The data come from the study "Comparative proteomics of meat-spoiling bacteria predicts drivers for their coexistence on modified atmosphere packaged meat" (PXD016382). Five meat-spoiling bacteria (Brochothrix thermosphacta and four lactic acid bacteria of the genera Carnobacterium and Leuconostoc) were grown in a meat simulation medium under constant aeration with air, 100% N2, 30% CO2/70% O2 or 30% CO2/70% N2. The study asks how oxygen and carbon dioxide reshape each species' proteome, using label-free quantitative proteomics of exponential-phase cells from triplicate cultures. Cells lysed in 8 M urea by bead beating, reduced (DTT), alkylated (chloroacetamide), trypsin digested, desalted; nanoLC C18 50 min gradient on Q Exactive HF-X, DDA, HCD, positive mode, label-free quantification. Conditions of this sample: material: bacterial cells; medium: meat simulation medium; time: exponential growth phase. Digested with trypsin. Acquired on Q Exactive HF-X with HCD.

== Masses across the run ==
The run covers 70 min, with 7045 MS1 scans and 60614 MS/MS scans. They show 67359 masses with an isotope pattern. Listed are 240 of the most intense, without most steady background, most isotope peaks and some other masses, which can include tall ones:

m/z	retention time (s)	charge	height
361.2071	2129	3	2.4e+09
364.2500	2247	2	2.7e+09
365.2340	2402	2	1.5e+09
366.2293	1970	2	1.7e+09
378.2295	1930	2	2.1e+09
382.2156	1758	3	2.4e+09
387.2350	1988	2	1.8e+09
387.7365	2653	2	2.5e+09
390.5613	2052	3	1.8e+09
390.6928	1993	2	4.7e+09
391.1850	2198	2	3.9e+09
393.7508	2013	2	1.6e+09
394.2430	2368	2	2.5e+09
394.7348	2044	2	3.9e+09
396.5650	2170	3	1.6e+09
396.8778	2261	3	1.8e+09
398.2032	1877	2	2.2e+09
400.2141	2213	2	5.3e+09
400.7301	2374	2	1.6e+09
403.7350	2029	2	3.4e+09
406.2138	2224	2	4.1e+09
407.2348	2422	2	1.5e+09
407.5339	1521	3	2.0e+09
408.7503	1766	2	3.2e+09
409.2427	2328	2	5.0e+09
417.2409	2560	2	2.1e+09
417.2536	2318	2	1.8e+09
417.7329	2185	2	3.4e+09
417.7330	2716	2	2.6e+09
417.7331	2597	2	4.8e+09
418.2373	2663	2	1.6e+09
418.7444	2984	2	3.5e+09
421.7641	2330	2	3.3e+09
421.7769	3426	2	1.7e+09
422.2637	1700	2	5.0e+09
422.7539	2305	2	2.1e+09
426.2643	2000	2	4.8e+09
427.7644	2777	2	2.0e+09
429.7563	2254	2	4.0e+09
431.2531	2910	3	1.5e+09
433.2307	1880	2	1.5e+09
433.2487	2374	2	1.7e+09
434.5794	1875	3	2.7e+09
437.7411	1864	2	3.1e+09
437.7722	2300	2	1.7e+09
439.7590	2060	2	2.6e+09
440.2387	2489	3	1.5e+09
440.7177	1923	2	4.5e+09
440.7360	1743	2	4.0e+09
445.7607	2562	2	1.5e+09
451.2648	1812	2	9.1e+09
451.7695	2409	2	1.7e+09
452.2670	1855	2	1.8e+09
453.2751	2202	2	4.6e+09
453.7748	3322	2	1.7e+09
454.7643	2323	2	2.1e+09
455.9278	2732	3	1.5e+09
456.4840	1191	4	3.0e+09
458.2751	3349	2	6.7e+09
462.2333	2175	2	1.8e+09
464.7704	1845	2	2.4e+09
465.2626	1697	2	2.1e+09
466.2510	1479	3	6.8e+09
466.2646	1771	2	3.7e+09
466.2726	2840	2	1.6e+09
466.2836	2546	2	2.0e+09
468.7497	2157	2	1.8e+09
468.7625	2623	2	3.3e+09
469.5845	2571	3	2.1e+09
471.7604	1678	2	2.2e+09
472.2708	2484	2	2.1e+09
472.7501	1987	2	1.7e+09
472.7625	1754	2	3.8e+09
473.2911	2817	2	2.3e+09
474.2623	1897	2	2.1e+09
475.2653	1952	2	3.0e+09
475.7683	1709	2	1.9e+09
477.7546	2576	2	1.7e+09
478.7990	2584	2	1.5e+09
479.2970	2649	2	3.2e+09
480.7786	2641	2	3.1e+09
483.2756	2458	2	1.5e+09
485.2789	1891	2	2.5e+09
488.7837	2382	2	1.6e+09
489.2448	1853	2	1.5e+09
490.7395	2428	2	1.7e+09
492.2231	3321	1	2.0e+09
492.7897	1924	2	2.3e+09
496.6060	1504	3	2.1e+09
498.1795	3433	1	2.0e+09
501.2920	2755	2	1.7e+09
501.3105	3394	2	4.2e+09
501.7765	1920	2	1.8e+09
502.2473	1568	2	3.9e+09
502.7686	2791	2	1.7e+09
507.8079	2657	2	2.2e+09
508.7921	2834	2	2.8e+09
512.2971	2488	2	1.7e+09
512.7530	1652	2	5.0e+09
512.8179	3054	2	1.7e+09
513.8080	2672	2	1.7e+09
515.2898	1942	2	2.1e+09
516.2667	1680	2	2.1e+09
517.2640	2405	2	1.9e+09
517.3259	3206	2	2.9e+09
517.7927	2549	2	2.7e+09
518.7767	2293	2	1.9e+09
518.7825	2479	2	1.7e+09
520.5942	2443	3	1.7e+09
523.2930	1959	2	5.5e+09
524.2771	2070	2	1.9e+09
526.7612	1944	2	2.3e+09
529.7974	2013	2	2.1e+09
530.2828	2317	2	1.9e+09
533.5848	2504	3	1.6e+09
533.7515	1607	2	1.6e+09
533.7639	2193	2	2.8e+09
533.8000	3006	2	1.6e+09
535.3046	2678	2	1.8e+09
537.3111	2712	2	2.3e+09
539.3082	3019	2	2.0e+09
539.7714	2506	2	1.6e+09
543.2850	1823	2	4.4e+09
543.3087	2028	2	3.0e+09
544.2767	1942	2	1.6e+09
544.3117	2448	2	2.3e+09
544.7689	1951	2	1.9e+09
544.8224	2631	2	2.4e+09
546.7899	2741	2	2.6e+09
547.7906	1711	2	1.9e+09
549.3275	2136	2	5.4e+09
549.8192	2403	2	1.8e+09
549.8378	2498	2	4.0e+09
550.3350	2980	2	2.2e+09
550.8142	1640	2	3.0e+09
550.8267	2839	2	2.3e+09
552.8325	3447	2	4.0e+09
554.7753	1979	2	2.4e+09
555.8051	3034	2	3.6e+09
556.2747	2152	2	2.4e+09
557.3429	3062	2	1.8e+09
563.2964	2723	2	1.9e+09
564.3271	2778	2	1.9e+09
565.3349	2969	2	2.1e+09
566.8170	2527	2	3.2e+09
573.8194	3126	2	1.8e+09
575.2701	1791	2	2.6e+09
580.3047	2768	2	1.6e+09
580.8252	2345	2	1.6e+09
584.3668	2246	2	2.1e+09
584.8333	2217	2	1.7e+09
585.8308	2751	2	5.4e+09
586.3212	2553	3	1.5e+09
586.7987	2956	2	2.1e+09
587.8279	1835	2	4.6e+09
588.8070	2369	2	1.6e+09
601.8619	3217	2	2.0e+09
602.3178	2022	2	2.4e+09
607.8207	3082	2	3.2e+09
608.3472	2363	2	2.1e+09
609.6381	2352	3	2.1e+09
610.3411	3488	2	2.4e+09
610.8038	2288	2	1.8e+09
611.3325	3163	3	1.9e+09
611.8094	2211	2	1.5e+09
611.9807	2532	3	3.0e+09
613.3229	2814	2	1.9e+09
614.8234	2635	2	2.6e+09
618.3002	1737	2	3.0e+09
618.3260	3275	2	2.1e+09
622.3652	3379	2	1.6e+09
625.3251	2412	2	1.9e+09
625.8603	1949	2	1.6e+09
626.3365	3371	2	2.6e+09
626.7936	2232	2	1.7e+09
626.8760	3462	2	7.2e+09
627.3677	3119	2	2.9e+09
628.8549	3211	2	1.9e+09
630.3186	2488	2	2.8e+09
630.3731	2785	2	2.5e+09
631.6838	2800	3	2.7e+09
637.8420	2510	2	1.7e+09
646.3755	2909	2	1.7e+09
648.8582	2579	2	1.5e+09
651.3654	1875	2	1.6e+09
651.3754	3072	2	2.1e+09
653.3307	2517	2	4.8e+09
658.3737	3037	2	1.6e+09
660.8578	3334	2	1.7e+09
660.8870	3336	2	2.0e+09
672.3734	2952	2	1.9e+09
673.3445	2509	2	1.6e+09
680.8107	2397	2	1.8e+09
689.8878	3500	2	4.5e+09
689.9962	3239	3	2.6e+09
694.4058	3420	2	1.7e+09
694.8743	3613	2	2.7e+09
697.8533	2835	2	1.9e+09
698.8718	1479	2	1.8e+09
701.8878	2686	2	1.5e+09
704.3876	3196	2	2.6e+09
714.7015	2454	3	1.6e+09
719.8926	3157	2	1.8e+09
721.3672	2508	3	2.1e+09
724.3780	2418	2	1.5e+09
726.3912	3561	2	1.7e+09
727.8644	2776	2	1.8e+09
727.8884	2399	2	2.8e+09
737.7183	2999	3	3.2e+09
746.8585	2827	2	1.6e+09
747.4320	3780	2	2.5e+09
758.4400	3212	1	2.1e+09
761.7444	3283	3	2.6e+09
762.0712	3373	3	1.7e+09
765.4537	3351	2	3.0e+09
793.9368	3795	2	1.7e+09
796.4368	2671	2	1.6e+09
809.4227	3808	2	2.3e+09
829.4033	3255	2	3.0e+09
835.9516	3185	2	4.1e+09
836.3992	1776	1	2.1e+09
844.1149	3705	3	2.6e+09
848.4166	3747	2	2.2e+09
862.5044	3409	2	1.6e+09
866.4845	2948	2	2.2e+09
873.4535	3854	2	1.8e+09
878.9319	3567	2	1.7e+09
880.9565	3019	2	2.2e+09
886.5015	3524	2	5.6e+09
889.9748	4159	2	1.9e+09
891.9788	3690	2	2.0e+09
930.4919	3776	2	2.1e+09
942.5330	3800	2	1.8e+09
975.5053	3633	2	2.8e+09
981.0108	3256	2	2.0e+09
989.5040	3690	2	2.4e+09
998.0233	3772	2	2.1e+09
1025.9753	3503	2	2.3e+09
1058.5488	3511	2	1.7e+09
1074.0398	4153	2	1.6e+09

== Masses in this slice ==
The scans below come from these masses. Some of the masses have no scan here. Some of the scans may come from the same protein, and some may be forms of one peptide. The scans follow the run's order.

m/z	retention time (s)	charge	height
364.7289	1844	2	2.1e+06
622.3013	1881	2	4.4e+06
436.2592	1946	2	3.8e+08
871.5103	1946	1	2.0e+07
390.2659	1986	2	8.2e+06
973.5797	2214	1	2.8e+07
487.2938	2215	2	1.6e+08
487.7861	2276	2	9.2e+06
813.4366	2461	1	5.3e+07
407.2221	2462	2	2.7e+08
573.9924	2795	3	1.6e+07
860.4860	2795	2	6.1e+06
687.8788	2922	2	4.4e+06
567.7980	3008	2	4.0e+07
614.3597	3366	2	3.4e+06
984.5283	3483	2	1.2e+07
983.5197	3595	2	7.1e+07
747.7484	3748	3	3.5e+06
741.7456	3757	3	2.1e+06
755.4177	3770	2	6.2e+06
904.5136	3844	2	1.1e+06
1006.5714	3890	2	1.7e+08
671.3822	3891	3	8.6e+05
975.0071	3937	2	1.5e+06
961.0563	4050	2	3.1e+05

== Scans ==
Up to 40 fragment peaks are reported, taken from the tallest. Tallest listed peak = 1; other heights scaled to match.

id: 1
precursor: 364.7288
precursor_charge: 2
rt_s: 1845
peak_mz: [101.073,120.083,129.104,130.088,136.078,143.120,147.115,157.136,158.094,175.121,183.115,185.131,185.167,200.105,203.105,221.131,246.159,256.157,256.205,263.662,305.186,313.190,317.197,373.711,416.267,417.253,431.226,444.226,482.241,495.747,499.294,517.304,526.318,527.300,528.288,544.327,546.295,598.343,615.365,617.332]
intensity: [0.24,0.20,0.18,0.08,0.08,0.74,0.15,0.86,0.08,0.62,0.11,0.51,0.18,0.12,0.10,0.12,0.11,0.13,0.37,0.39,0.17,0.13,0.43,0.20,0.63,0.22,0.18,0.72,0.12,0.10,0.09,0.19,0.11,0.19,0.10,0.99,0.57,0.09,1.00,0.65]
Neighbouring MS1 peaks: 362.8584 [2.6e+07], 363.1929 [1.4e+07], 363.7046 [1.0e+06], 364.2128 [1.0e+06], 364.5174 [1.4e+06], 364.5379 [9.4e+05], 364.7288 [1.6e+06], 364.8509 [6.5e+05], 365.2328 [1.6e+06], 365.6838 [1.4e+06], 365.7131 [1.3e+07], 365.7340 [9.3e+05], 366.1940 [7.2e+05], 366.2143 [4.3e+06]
Fragment annotation:
175.121,y1
246.159,y2
317.197,y3
416.267,y4
544.327,y5
615.365,y6
185.131,b2
313.190,b3
158.094,y1-NH3
527.300,y5-NH3
598.343,y6-NH3
157.136,a2
200.105,int(AQ)
101.073,Q immonium
Candidate: IAQVAAR
Conf.: high, 99%

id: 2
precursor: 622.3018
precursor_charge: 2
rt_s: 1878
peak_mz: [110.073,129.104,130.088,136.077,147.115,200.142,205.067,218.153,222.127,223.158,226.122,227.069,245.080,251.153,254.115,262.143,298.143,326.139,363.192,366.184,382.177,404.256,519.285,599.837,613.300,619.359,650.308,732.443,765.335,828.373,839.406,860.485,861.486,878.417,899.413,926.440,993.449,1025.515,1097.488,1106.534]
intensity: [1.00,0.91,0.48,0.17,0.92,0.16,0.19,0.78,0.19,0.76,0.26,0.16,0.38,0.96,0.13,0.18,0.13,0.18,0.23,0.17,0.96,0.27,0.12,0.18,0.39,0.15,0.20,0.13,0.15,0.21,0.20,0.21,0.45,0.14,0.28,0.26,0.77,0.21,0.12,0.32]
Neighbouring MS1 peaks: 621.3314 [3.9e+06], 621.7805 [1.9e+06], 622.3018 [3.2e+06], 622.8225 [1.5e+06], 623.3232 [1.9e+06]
Fragment annotation:
147.115,y1
262.143,y2
363.192,y3
650.308,y6
765.335,y7
878.417,y8
993.449,y9
1106.534,y10
251.153,b2
366.184,b3
1097.488,b10
129.104,y1-H2O
130.088,y1-NH3
223.158,a2
613.300,precursor-H2O²⁺
110.073,H immonium
Candidate: HLDIDASETDK
Conf.: high, 99%

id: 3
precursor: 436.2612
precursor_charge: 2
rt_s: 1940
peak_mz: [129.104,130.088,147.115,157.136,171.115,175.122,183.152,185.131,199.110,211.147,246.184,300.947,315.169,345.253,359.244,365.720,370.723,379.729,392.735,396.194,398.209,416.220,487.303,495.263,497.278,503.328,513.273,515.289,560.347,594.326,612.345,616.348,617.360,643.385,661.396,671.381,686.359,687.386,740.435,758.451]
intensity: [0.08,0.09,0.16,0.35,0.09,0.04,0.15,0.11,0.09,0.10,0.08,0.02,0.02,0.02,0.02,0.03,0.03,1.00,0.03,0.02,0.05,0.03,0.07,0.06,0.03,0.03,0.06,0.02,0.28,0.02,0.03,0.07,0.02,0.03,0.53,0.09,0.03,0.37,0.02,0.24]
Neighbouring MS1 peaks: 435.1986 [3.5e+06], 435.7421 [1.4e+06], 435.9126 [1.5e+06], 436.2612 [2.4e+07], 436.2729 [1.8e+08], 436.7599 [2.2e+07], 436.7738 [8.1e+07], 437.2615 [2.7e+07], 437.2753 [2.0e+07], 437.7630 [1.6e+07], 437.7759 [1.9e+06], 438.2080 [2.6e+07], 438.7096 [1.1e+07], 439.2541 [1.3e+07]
Fragment annotation:
175.122,y1
359.244,y3
487.303,y4
616.348,y5
687.386,y6
185.131,b2
513.273,b5
495.263,b5-H2O
157.136,a2
Candidate: AIAEQALR
Conf.: high, 99%

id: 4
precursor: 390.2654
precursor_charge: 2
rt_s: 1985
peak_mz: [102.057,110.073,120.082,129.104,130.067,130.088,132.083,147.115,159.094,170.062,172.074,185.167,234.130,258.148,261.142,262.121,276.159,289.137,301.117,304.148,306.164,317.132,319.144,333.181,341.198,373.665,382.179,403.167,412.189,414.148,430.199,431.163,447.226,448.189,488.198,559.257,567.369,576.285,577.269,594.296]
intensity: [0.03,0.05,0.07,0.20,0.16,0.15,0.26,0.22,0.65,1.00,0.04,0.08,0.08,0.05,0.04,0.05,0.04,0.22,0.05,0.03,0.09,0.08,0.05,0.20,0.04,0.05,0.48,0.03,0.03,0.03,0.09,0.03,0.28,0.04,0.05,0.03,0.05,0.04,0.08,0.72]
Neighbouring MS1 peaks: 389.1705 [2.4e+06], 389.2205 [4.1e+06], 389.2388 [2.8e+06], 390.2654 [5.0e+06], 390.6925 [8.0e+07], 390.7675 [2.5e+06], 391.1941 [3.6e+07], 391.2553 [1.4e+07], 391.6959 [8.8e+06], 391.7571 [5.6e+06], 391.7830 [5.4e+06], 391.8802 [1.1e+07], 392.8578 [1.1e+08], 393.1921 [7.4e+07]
Fragment annotation:
147.115,y1
341.198,y3
567.369,y5
129.104,y1-H2O
130.088,y1-NH3
185.167,a2
110.073,H immonium
Candidate: LVLIHGK
Conf.: fairly high, 90%

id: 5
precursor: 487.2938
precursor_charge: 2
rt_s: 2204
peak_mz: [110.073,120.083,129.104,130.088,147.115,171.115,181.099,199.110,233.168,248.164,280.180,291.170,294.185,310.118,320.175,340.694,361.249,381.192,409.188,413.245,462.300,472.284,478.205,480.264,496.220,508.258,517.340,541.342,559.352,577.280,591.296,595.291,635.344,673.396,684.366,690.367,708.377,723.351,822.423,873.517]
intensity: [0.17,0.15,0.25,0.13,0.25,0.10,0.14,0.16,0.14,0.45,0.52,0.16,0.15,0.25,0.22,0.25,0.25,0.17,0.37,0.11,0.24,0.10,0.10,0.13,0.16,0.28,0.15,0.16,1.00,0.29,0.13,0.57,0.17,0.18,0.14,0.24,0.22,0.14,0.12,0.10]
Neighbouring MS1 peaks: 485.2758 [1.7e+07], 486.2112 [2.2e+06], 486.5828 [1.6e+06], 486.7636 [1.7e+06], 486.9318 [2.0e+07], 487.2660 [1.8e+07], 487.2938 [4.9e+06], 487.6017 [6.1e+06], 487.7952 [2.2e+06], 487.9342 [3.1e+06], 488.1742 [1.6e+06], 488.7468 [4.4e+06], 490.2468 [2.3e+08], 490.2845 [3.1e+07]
Fragment annotation:
147.115,y1
291.170,y3
517.340,y5
130.088,y1-NH3
Candidate: GANTIIISGK
Conf.: fairly high, 90%

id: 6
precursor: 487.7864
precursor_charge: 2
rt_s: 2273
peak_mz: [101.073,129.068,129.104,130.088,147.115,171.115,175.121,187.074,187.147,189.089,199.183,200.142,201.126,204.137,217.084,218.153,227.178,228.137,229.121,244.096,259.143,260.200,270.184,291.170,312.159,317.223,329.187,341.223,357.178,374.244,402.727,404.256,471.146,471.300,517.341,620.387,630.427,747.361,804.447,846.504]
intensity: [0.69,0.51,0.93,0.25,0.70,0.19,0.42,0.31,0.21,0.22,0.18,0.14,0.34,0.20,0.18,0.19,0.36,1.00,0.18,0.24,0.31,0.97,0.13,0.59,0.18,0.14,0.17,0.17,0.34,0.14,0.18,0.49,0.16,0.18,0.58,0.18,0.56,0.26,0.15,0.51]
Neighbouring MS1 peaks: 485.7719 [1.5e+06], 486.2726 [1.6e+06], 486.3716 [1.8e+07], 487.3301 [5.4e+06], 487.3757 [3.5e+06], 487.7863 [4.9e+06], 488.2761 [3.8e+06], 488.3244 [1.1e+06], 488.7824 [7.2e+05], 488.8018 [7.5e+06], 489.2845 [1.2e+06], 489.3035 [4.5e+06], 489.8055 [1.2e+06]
Relative to scan 5, this peptide measures about 0.99 Da heavier. Recurring here: that scan's y1, y3 and y5.
Fragment annotation:
147.115,y1
204.137,y2
291.170,y3
404.256,y4
517.341,y5
630.427,y6
846.504,y8
129.068,b2
244.096,b3
129.104,y1-H2O
130.088,y1-NH3
101.073,a2
Candidate: GAN[Deamidated]TIIISGK
Conf.: high, 99%

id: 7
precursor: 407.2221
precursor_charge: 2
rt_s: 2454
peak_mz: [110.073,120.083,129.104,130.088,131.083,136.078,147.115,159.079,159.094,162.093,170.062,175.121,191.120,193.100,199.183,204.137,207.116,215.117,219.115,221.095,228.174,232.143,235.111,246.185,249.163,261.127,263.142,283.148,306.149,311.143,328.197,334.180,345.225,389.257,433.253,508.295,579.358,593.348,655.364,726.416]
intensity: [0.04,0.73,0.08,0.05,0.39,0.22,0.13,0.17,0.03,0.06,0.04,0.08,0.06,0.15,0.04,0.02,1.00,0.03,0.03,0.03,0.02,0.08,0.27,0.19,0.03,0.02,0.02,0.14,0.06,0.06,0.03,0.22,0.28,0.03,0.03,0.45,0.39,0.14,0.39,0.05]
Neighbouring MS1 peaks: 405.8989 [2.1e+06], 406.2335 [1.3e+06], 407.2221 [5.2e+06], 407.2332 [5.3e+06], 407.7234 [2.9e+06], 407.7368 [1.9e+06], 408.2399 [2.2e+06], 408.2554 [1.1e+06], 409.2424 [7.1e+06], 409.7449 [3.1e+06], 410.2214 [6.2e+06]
Fragment annotation:
175.121,y1
232.143,y2
345.225,y3
508.295,y4
655.364,y5
159.079,b2
306.149,b3
215.117,y2-NH3
131.083,a2
191.120,int(AF-CO)
219.115,int(AF)
283.148,int(FY-CO)
311.143,int(FY)
334.180,int(YIG)
120.083,F immonium
136.078,Y immonium
Candidate: SAFYIGR
Conf.: high, 99%

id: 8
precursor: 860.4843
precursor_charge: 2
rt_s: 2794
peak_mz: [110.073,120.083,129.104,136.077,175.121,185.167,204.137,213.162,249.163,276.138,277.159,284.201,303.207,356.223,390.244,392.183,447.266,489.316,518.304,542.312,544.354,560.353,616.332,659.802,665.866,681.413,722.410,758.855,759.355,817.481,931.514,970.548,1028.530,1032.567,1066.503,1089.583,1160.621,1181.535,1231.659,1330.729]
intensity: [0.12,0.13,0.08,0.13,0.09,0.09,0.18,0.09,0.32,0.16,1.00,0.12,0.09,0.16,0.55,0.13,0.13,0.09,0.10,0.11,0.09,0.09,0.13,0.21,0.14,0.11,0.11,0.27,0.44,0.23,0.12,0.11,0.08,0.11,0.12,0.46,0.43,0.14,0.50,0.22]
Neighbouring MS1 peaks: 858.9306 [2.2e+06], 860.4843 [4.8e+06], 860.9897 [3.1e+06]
Fragment annotation:
204.137,y2
303.207,y3
544.354,y6
681.413,y7
931.514,y9
1032.567,y10
1089.583,y11
1160.621,y12
1231.659,y13
616.332,y13²⁺
1330.729,y14
665.866,y14²⁺
722.410,y15²⁺
277.159,b2
390.244,b3
489.316,b4
560.353,b5
129.104,y1-H2O
249.163,a2
185.167,int(IV-CO)
213.162,int(IV)
284.201,int(IVA)
447.266,int(YIVA)
110.073,H immonium
136.077,Y immonium
Candidate: LYIVAAGTSYHAGLVGK
Conf.: high, 99%

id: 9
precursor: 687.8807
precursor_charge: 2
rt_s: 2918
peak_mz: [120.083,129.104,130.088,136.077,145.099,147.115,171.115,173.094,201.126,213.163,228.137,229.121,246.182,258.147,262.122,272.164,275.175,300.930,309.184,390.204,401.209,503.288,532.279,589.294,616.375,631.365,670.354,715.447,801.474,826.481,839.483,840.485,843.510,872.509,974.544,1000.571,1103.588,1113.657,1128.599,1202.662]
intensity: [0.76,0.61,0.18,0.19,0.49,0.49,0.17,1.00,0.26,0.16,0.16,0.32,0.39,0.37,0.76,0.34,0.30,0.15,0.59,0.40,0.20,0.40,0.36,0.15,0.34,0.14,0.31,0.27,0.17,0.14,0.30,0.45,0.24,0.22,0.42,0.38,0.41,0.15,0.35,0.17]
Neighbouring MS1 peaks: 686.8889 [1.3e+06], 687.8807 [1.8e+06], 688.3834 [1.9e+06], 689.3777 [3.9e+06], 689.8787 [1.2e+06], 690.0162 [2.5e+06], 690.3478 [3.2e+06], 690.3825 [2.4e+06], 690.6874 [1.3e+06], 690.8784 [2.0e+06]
Fragment annotation:
147.115,y1
275.175,y2
390.204,y3
503.288,y4
616.375,y5
715.447,y6
843.510,y7
974.544,y8
1103.588,y9
1202.662,y10
173.094,b2
272.164,b3
401.209,b4
129.104,y1-H2O
130.088,y1-NH3
258.147,y2-NH3
826.481,y7-NH3
145.099,a2
171.115,int(AV)
201.126,int(VE-CO)
213.163,int(VI)
228.137,int(QV)
229.121,int(VE)
Candidate: TAVEMQVIIDQK
Conf.: high, 99%
Probably co-isolated: FNLGAAAVHYAIK (2+, m/z 687.89): b2 262.122, y5 631.365, y7 801.474, y8 872.509, y10 1000.571, y11 1113.657

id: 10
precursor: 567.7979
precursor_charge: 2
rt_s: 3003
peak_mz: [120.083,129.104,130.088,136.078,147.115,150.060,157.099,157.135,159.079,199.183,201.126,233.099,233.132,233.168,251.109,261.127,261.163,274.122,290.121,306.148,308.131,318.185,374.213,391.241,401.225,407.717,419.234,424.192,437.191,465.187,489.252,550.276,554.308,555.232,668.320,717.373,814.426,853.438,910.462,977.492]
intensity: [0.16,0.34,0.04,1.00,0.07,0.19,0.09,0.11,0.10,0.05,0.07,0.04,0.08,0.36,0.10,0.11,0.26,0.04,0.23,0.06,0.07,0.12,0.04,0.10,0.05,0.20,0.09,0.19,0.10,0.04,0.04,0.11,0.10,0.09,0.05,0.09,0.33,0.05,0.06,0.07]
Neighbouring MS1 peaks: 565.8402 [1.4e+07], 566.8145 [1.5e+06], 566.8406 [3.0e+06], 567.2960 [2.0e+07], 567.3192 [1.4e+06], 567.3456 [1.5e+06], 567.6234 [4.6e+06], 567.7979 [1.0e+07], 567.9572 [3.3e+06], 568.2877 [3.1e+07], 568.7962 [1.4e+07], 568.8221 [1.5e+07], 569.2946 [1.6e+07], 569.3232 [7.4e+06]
Fragment annotation:
147.115,y1
391.241,y3
554.308,y4
717.373,y5
814.426,y6
407.717,y6²⁺
977.492,y7
489.252,y7²⁺
157.099,b2
130.088,y1-NH3
374.213,y3-NH3
129.104,a2
233.132,int(YP-CO)
261.127,int(YP)
424.192,int(YPY)
555.232,int(PYYM)
668.320,int(PYYML)
136.078,Y immonium
Candidate: GVYPYYMLK with an M+1 precursor
Conf.: high, 99%

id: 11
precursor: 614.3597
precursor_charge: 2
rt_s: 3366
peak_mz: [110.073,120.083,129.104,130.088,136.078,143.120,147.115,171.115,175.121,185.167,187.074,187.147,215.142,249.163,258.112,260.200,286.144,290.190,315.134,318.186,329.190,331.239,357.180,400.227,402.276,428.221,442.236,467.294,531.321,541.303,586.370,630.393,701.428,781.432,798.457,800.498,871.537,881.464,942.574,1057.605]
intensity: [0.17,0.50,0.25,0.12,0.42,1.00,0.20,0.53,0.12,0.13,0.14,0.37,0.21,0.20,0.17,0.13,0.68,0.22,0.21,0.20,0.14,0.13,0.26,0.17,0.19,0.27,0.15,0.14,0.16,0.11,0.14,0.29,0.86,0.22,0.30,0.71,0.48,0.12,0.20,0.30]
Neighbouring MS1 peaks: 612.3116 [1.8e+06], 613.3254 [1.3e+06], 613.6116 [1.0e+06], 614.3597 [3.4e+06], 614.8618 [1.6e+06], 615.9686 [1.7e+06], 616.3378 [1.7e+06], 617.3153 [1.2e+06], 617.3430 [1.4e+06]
Fragment annotation:
147.115,y1
260.200,y2
331.239,y3
402.276,y4
531.321,y5
630.393,y6
701.428,y7
800.498,y8
871.537,y9
942.574,y10
1057.605,y11
171.115,b2
286.144,b3
357.180,b4
428.221,b5
129.104,y1-H2O
130.088,y1-NH3
143.120,a2
400.227,a5
187.074,int(DA)
258.112,int(DAA)
Candidate: GLDAAVAVEAALK
Conf.: high, 99%

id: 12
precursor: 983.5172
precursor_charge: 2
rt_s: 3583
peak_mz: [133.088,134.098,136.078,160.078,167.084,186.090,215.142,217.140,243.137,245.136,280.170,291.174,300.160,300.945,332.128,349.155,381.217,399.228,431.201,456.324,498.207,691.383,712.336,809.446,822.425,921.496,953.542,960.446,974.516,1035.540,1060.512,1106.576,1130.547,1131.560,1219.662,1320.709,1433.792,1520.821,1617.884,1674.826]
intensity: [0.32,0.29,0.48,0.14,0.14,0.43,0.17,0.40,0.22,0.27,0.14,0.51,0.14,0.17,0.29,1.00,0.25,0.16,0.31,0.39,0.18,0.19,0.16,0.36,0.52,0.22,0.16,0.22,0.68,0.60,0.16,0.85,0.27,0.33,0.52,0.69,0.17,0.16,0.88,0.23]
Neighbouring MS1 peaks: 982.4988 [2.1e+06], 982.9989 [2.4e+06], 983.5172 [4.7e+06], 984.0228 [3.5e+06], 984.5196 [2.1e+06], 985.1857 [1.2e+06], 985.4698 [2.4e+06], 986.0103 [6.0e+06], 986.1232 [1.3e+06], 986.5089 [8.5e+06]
Fragment annotation:
691.383,y6
822.425,y7
921.496,y8
1035.540,y9
1106.576,y10
1219.662,y11
1320.709,y12
1433.792,y13
1520.821,y14
1617.884,y15
809.446,y15²⁺
186.090,b2
349.155,b3
332.128,b3-NH3
974.516,precursor-H2O²⁺
215.142,int(LT)
399.228,int(PSLT)
136.078,Y immonium
Candidate: QGYPSLTLANVMNSTLTR
Conf.: high, 99%

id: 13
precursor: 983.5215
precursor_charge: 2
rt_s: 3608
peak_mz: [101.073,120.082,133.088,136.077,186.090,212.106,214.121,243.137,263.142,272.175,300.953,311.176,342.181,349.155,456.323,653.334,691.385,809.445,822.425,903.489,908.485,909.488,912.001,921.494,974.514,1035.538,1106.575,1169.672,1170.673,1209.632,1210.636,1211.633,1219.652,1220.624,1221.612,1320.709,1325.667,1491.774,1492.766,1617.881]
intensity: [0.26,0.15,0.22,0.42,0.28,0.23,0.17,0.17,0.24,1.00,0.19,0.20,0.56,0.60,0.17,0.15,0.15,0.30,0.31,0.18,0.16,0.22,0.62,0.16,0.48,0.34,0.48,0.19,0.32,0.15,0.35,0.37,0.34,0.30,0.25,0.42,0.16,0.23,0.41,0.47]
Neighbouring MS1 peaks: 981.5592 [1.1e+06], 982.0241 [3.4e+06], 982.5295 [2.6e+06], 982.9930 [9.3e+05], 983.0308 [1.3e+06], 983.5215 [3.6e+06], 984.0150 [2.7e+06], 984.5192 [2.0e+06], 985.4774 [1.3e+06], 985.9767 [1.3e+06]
The same precursor as scan 12 and at about the same time. The peaks in common include scan 12's y7, y8, y9, y10, y11, y12, y15 and y15²⁺.
Fragment annotation:
691.385,y6
822.425,y7
921.494,y8
1035.538,y9
1106.575,y10
1219.652,y11
1320.709,y12
1617.881,y15
809.445,y15²⁺
186.090,b2
349.155,b3
903.489,y8-H2O
101.073,a1
974.514,precursor-H2O²⁺
214.121,int(NV)
136.077,Y immonium
Candidate: QGYPSLTLANVMNSTLTR
Conf.: high, 99%

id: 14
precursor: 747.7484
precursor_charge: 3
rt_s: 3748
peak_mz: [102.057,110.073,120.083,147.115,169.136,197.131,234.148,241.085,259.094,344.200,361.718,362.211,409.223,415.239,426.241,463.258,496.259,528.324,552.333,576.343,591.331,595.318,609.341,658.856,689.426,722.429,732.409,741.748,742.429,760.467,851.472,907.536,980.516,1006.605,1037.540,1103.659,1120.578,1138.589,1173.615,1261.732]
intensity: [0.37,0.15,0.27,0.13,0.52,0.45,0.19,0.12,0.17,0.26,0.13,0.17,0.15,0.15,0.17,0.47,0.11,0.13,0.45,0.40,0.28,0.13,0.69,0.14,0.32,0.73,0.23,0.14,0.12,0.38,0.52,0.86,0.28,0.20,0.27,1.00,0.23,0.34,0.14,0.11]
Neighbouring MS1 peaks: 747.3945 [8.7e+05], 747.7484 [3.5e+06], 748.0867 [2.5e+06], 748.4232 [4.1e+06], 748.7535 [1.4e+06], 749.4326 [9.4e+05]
Fragment annotation:
147.115,y1
234.148,y2
362.211,y3
463.258,y4
576.343,y5
689.426,y6
760.467,y7
907.536,y8
1006.605,y9
1103.659,y10
552.333,y10²⁺
1261.732,y12
409.223,b4
496.259,b5
609.341,b6
722.429,b7
361.718,b7²⁺
851.472,b8
426.241,b8²⁺
980.516,b9
1037.540,b10
1138.589,b11
344.200,y3-H2O
591.331,b6-H2O
1120.578,b11-H2O
658.856,b13-H2O²⁺
741.748,precursor-H2O³⁺
169.136,int(PV-CO)
197.131,int(PV)
241.085,int(EE-H2O)
259.094,int(EE)
415.239,int(PVFA)
528.324,int(PVFAL)
102.057,E immonium
110.073,H immonium
120.083,F immonium
Candidate: HGTISLIEEGTPVFALLTQSK
Conf.: fairly high, 90%

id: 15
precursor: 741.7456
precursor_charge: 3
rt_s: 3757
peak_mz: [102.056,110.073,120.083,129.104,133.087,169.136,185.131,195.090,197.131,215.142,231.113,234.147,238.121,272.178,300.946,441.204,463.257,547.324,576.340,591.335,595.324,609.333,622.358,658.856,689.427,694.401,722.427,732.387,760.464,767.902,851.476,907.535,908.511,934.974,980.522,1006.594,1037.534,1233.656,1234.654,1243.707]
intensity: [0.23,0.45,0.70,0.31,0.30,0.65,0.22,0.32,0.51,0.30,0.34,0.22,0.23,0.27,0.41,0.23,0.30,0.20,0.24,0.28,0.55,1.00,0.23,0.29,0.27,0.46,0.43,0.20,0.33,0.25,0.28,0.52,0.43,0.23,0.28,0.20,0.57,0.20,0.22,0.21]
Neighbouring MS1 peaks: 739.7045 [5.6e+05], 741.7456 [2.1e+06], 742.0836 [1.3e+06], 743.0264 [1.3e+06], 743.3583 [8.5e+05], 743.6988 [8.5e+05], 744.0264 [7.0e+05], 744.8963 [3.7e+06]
Against scan 14, the neutral mass is about 18.01 Da lighter. Shared peaks include scan 14's b10, y2, y4, y5, y6, y7, y8 and y9. Shifted by that mass: that scan's y12 to 1243.707.
Fragment annotation:
234.147,y2
463.257,y4
576.340,y5
689.427,y6
760.464,y7
907.535,y8
1006.594,y9
1243.707,y12
622.358,y12²⁺
195.090,b2
609.333,b6
722.427,b7
851.476,b8
980.522,b9
1037.534,b10
658.856,b13²⁺
732.387,b14²⁺
767.902,b15²⁺
129.104,y1-H2O
591.335,b6-H2O
169.136,int(PV-CO)
185.131,int(AL)
197.131,int(PV)
215.142,int(TI)
238.121,int(GT[Dehydrated]P)
102.056,E immonium
110.073,H immonium
120.083,F immonium
Candidate: HGTISLIEEGT[Dehydrated]PVFALLTQSK
Conf.: fairly high, 85%
Competing matches: another sequence or form - very low, 15%

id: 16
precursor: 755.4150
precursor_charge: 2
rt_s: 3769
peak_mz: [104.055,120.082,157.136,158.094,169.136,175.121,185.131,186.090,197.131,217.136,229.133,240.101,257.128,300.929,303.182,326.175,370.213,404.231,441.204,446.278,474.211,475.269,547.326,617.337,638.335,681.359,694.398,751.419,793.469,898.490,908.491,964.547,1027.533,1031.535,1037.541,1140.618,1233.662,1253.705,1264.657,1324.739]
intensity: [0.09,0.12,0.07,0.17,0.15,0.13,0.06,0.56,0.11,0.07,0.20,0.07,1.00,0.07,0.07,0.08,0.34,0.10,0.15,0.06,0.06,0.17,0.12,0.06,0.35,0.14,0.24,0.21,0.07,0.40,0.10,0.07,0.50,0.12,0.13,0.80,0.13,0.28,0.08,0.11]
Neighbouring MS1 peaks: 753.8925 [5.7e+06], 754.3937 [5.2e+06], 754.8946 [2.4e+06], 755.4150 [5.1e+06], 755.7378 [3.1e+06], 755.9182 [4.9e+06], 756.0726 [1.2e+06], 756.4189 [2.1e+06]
Fragment annotation:
175.121,y1
303.182,y3
404.231,y4
475.269,y5
638.335,y6
751.419,y7
898.490,y8
1027.533,y9
1140.618,y10
1253.705,y11
1324.739,y12
186.090,b2
257.128,b3
370.213,b4
240.101,b3-NH3
158.094,a2
229.133,a3
157.136,int(AI-CO)
185.131,int(AI)
120.082,F immonium
Candidate: NAAILEFLYATGAR
Conf.: high, 99%

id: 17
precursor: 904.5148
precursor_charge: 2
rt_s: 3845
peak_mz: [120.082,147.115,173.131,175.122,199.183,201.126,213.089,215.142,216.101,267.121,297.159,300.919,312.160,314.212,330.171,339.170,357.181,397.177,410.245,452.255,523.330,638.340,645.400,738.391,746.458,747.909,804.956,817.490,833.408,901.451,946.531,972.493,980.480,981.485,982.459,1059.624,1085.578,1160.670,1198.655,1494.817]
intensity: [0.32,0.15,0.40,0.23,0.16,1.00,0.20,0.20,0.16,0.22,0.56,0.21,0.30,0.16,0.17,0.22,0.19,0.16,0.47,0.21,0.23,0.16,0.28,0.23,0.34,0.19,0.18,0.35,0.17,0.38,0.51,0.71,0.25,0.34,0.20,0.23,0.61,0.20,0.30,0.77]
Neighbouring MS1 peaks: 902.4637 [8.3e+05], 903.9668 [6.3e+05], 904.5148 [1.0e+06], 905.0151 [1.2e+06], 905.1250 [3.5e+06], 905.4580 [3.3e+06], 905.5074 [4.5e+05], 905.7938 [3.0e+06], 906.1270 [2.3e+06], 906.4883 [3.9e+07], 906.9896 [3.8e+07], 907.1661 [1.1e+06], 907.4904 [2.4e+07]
Fragment annotation:
175.122,y1
738.391,y6
901.451,y7
972.493,y8
1085.578,y9
1198.655,y10
1494.817,y13
747.909,y13²⁺
201.126,b2
314.212,b3
173.131,a2
215.142,int(TL)
297.159,int(PAQ)
312.160,int(TLD-H2O)
330.171,int(TLD)
410.245,int(IPAQ)
523.330,int(PAQLI)
Candidate: TVIPAQLIAYYATLDR
Conf.: high, 99%

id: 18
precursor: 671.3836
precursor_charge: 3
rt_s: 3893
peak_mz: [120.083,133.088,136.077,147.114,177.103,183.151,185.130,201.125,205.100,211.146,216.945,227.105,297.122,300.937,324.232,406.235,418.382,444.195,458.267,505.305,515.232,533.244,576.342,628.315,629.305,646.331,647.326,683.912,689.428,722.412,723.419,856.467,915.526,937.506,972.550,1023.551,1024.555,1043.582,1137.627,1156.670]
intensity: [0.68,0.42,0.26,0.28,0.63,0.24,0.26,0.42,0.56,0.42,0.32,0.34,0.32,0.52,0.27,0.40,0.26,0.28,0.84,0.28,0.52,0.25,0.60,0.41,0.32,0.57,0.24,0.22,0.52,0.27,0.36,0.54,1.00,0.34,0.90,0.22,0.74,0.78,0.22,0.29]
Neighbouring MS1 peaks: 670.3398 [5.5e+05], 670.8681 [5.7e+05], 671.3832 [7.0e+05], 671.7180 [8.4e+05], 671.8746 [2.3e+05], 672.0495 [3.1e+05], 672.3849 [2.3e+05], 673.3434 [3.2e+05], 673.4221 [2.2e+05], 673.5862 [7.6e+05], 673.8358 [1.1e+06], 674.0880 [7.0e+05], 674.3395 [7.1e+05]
Fragment annotation:
147.114,y1
406.235,y4
505.305,y5
576.342,y6
689.428,y7
915.526,y9
458.267,y9²⁺
972.550,y10
1043.582,y11
1156.670,y12
683.912,y14²⁺
533.244,b5
646.331,b6
856.467,b8
297.122,b3-H2O
444.195,b4-H2O
515.232,b5-H2O
628.315,b6-H2O
629.305,b6-NH3
183.151,int(LP-CO)
185.130,int(AL)
211.146,int(LP)
227.105,int(PE)
324.232,int(LPL)
120.083,F immonium
Candidate: EANFALPLLAGPEIAVASTK
Conf.: high, 99%

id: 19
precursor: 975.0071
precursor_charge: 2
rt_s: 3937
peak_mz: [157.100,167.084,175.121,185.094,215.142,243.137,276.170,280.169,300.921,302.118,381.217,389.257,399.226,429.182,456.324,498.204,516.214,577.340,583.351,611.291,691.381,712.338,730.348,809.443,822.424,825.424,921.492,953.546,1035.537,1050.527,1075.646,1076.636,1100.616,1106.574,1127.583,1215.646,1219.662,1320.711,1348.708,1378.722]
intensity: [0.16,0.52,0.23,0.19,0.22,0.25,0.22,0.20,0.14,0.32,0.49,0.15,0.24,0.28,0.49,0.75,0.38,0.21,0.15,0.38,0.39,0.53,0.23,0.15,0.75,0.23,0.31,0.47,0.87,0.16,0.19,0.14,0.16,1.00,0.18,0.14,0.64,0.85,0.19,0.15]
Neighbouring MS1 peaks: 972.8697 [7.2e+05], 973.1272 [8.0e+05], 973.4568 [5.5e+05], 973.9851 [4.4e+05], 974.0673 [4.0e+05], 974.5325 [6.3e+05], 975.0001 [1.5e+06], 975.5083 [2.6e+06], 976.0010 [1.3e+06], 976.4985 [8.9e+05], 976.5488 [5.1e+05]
Relative to scan 12, this peptide measures about 17.02 Da lighter. Shared peaks include that scan's y6, y7, y8, y9, y10, y11, y12 and y15²⁺.
Fragment annotation:
175.121,y1
276.170,y2
389.257,y3
577.340,y5
691.381,y6
822.424,y7
921.492,y8
1035.537,y9
1106.574,y10
1219.662,y11
1320.711,y12
809.443,y15²⁺
429.182,b4
516.214,b5
730.348,b7
1127.583,b11
498.204,b5-H2O
611.291,b6-H2O
712.338,b7-H2O
825.424,b8-H2O
157.100,int(PS-CO)
167.084,int(PS-H2O)
185.094,int(PS)
215.142,int(LT)
399.226,int(PSLT)
583.351,int(PSLTLA)
Candidate: [Gln->pyro-Glu]-QGYPSLTLANVMNSTLTR
Conf.: high, 99%
Probably co-isolated: ELLSEYDFPGDDIPVLK (2+, m/z 975.51): b2 243.137, y4 456.324, y9 953.546, y10 1100.616, y11 1215.646

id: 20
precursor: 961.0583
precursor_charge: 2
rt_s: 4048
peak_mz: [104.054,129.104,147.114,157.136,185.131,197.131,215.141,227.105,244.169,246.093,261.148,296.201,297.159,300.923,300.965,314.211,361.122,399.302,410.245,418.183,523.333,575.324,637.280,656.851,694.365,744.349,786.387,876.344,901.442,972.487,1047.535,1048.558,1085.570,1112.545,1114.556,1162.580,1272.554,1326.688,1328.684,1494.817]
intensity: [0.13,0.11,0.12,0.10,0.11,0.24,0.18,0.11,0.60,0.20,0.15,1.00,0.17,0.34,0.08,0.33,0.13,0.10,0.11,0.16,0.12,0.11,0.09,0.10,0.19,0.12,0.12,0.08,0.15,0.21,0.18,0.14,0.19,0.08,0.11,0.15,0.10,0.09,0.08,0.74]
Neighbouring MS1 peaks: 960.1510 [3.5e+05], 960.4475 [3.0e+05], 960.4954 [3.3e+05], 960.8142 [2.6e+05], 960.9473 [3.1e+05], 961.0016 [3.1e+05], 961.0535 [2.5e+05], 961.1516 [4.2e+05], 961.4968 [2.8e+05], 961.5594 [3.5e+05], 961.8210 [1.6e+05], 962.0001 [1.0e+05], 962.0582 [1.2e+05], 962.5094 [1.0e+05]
Compared with scan 17, this peptide measures about 113.09 Da heavier. Recurring here: that scan's y7, y8, y9 and y13. Moved by the same mass: scan 17's b2 to 314.211 (b3 here).
Fragment annotation:
575.324,y5
901.442,y7
972.487,y8
1085.570,y9
1326.688,y11
1494.817,y13
215.141,b2
314.211,b3
197.131,b2-H2O
296.201,b3-H2O
157.136,int(IA-CO)
185.131,int(IA)
297.159,int(PAQ)
410.245,int(IPAQ)
Candidate: LTVIPAQLIAYYATLDR
Conf.: high, 99%

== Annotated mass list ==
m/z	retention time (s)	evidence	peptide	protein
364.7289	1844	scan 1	IAQVAAR	Glutamine--fructose-6-phosphate aminotransferase [isomerizing] (A0ABM9UYD8)
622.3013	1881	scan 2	HLDIDASETDK	Glutamine--fructose-6-phosphate aminotransferase [isomerizing] (A0ABM9UYD8)
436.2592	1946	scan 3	AIAEQALR	Glutamine--fructose-6-phosphate aminotransferase [isomerizing] (A0ABM9UYD8)
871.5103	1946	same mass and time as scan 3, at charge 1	AIAEQALR	Glutamine--fructose-6-phosphate aminotransferase [isomerizing] (A0ABM9UYD8)
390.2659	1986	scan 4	LVLIHGK	xerC
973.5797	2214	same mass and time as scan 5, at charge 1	GANTIIISGK	Glutamine--fructose-6-phosphate aminotransferase [isomerizing] (A0ABM9UYD8)
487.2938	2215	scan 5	GANTIIISGK	Glutamine--fructose-6-phosphate aminotransferase [isomerizing] (A0ABM9UYD8)
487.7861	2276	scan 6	GAN[Deamidated]TIIISGK	Glutamine--fructose-6-phosphate aminotransferase [isomerizing] (A0ABM9UYD8)
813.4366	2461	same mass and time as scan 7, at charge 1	SAFYIGR	Glutamine--fructose-6-phosphate aminotransferase [isomerizing] (A0ABM9UYD8)
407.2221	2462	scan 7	SAFYIGR	Glutamine--fructose-6-phosphate aminotransferase [isomerizing] (A0ABM9UYD8)
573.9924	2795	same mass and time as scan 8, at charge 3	LYIVAAGTSYHAGLVGK	Glutamine--fructose-6-phosphate aminotransferase [isomerizing] (A0ABM9UYD8)
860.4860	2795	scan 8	LYIVAAGTSYHAGLVGK	Glutamine--fructose-6-phosphate aminotransferase [isomerizing] (A0ABM9UYD8)
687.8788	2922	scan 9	TAVEMQVIIDQK	Glutamine--fructose-6-phosphate aminotransferase [isomerizing] (A0ABM9UYD8)
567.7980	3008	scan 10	GVYPYYMLK with an M+1 precursor	Glutamine--fructose-6-phosphate aminotransferase [isomerizing] (A0ABM9UYD8)
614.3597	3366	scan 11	GLDAAVAVEAALK	Glutamine--fructose-6-phosphate aminotransferase [isomerizing] (A0ABM9UYD8)
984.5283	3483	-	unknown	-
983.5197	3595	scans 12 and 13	QGYPSLTLANVMNSTLTR	Glutamine--fructose-6-phosphate aminotransferase [isomerizing] (A0ABM9UYD8)
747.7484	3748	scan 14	HGTISLIEEGTPVFALLTQSK	Glutamine--fructose-6-phosphate aminotransferase [isomerizing] (A0ABM9UYD8)
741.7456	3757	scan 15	HGTISLIEEGT[Dehydrated]PVFALLTQSK	Glutamine--fructose-6-phosphate aminotransferase [isomerizing] (A0ABM9UYD8)
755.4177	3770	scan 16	NAAILEFLYATGAR	xerC
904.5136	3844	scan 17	TVIPAQLIAYYATLDR	Glutamine--fructose-6-phosphate aminotransferase [isomerizing] (A0ABM9UYD8)
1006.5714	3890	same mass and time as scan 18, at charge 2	EANFALPLLAGPEIAVASTK	Glutamine--fructose-6-phosphate aminotransferase [isomerizing] (A0ABM9UYD8)
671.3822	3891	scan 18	EANFALPLLAGPEIAVASTK	Glutamine--fructose-6-phosphate aminotransferase [isomerizing] (A0ABM9UYD8)
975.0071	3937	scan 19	[Gln->pyro-Glu]-QGYPSLTLANVMNSTLTR	Glutamine--fructose-6-phosphate aminotransferase [isomerizing] (A0ABM9UYD8)
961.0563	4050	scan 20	LTVIPAQLIAYYATLDR	Glutamine--fructose-6-phosphate aminotransferase [isomerizing] (A0ABM9UYD8)

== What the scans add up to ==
- Scans 1, 2, 3, 5, 6, 7, 8, 9, 10, 11, 12, 13, 14, 15, 17, 18, 19 and 20: 14 peptides of Glutamine--fructose-6-phosphate aminotransferase [isomerizing] (C122C_1809, A0ABM9UYD8). These scans cover residues 240-259, 299-315, 369-406, 436-447, 452-459, 463-482, 501-521, 530-546 and 568-584 of its 601 residues.
- Scans 4 and 16: 2 peptides of Tyrosine recombinase XerC (xerC, A0A9Q3XVD6). These scans cover residues 136-149 and 167-173 of its 303 residues.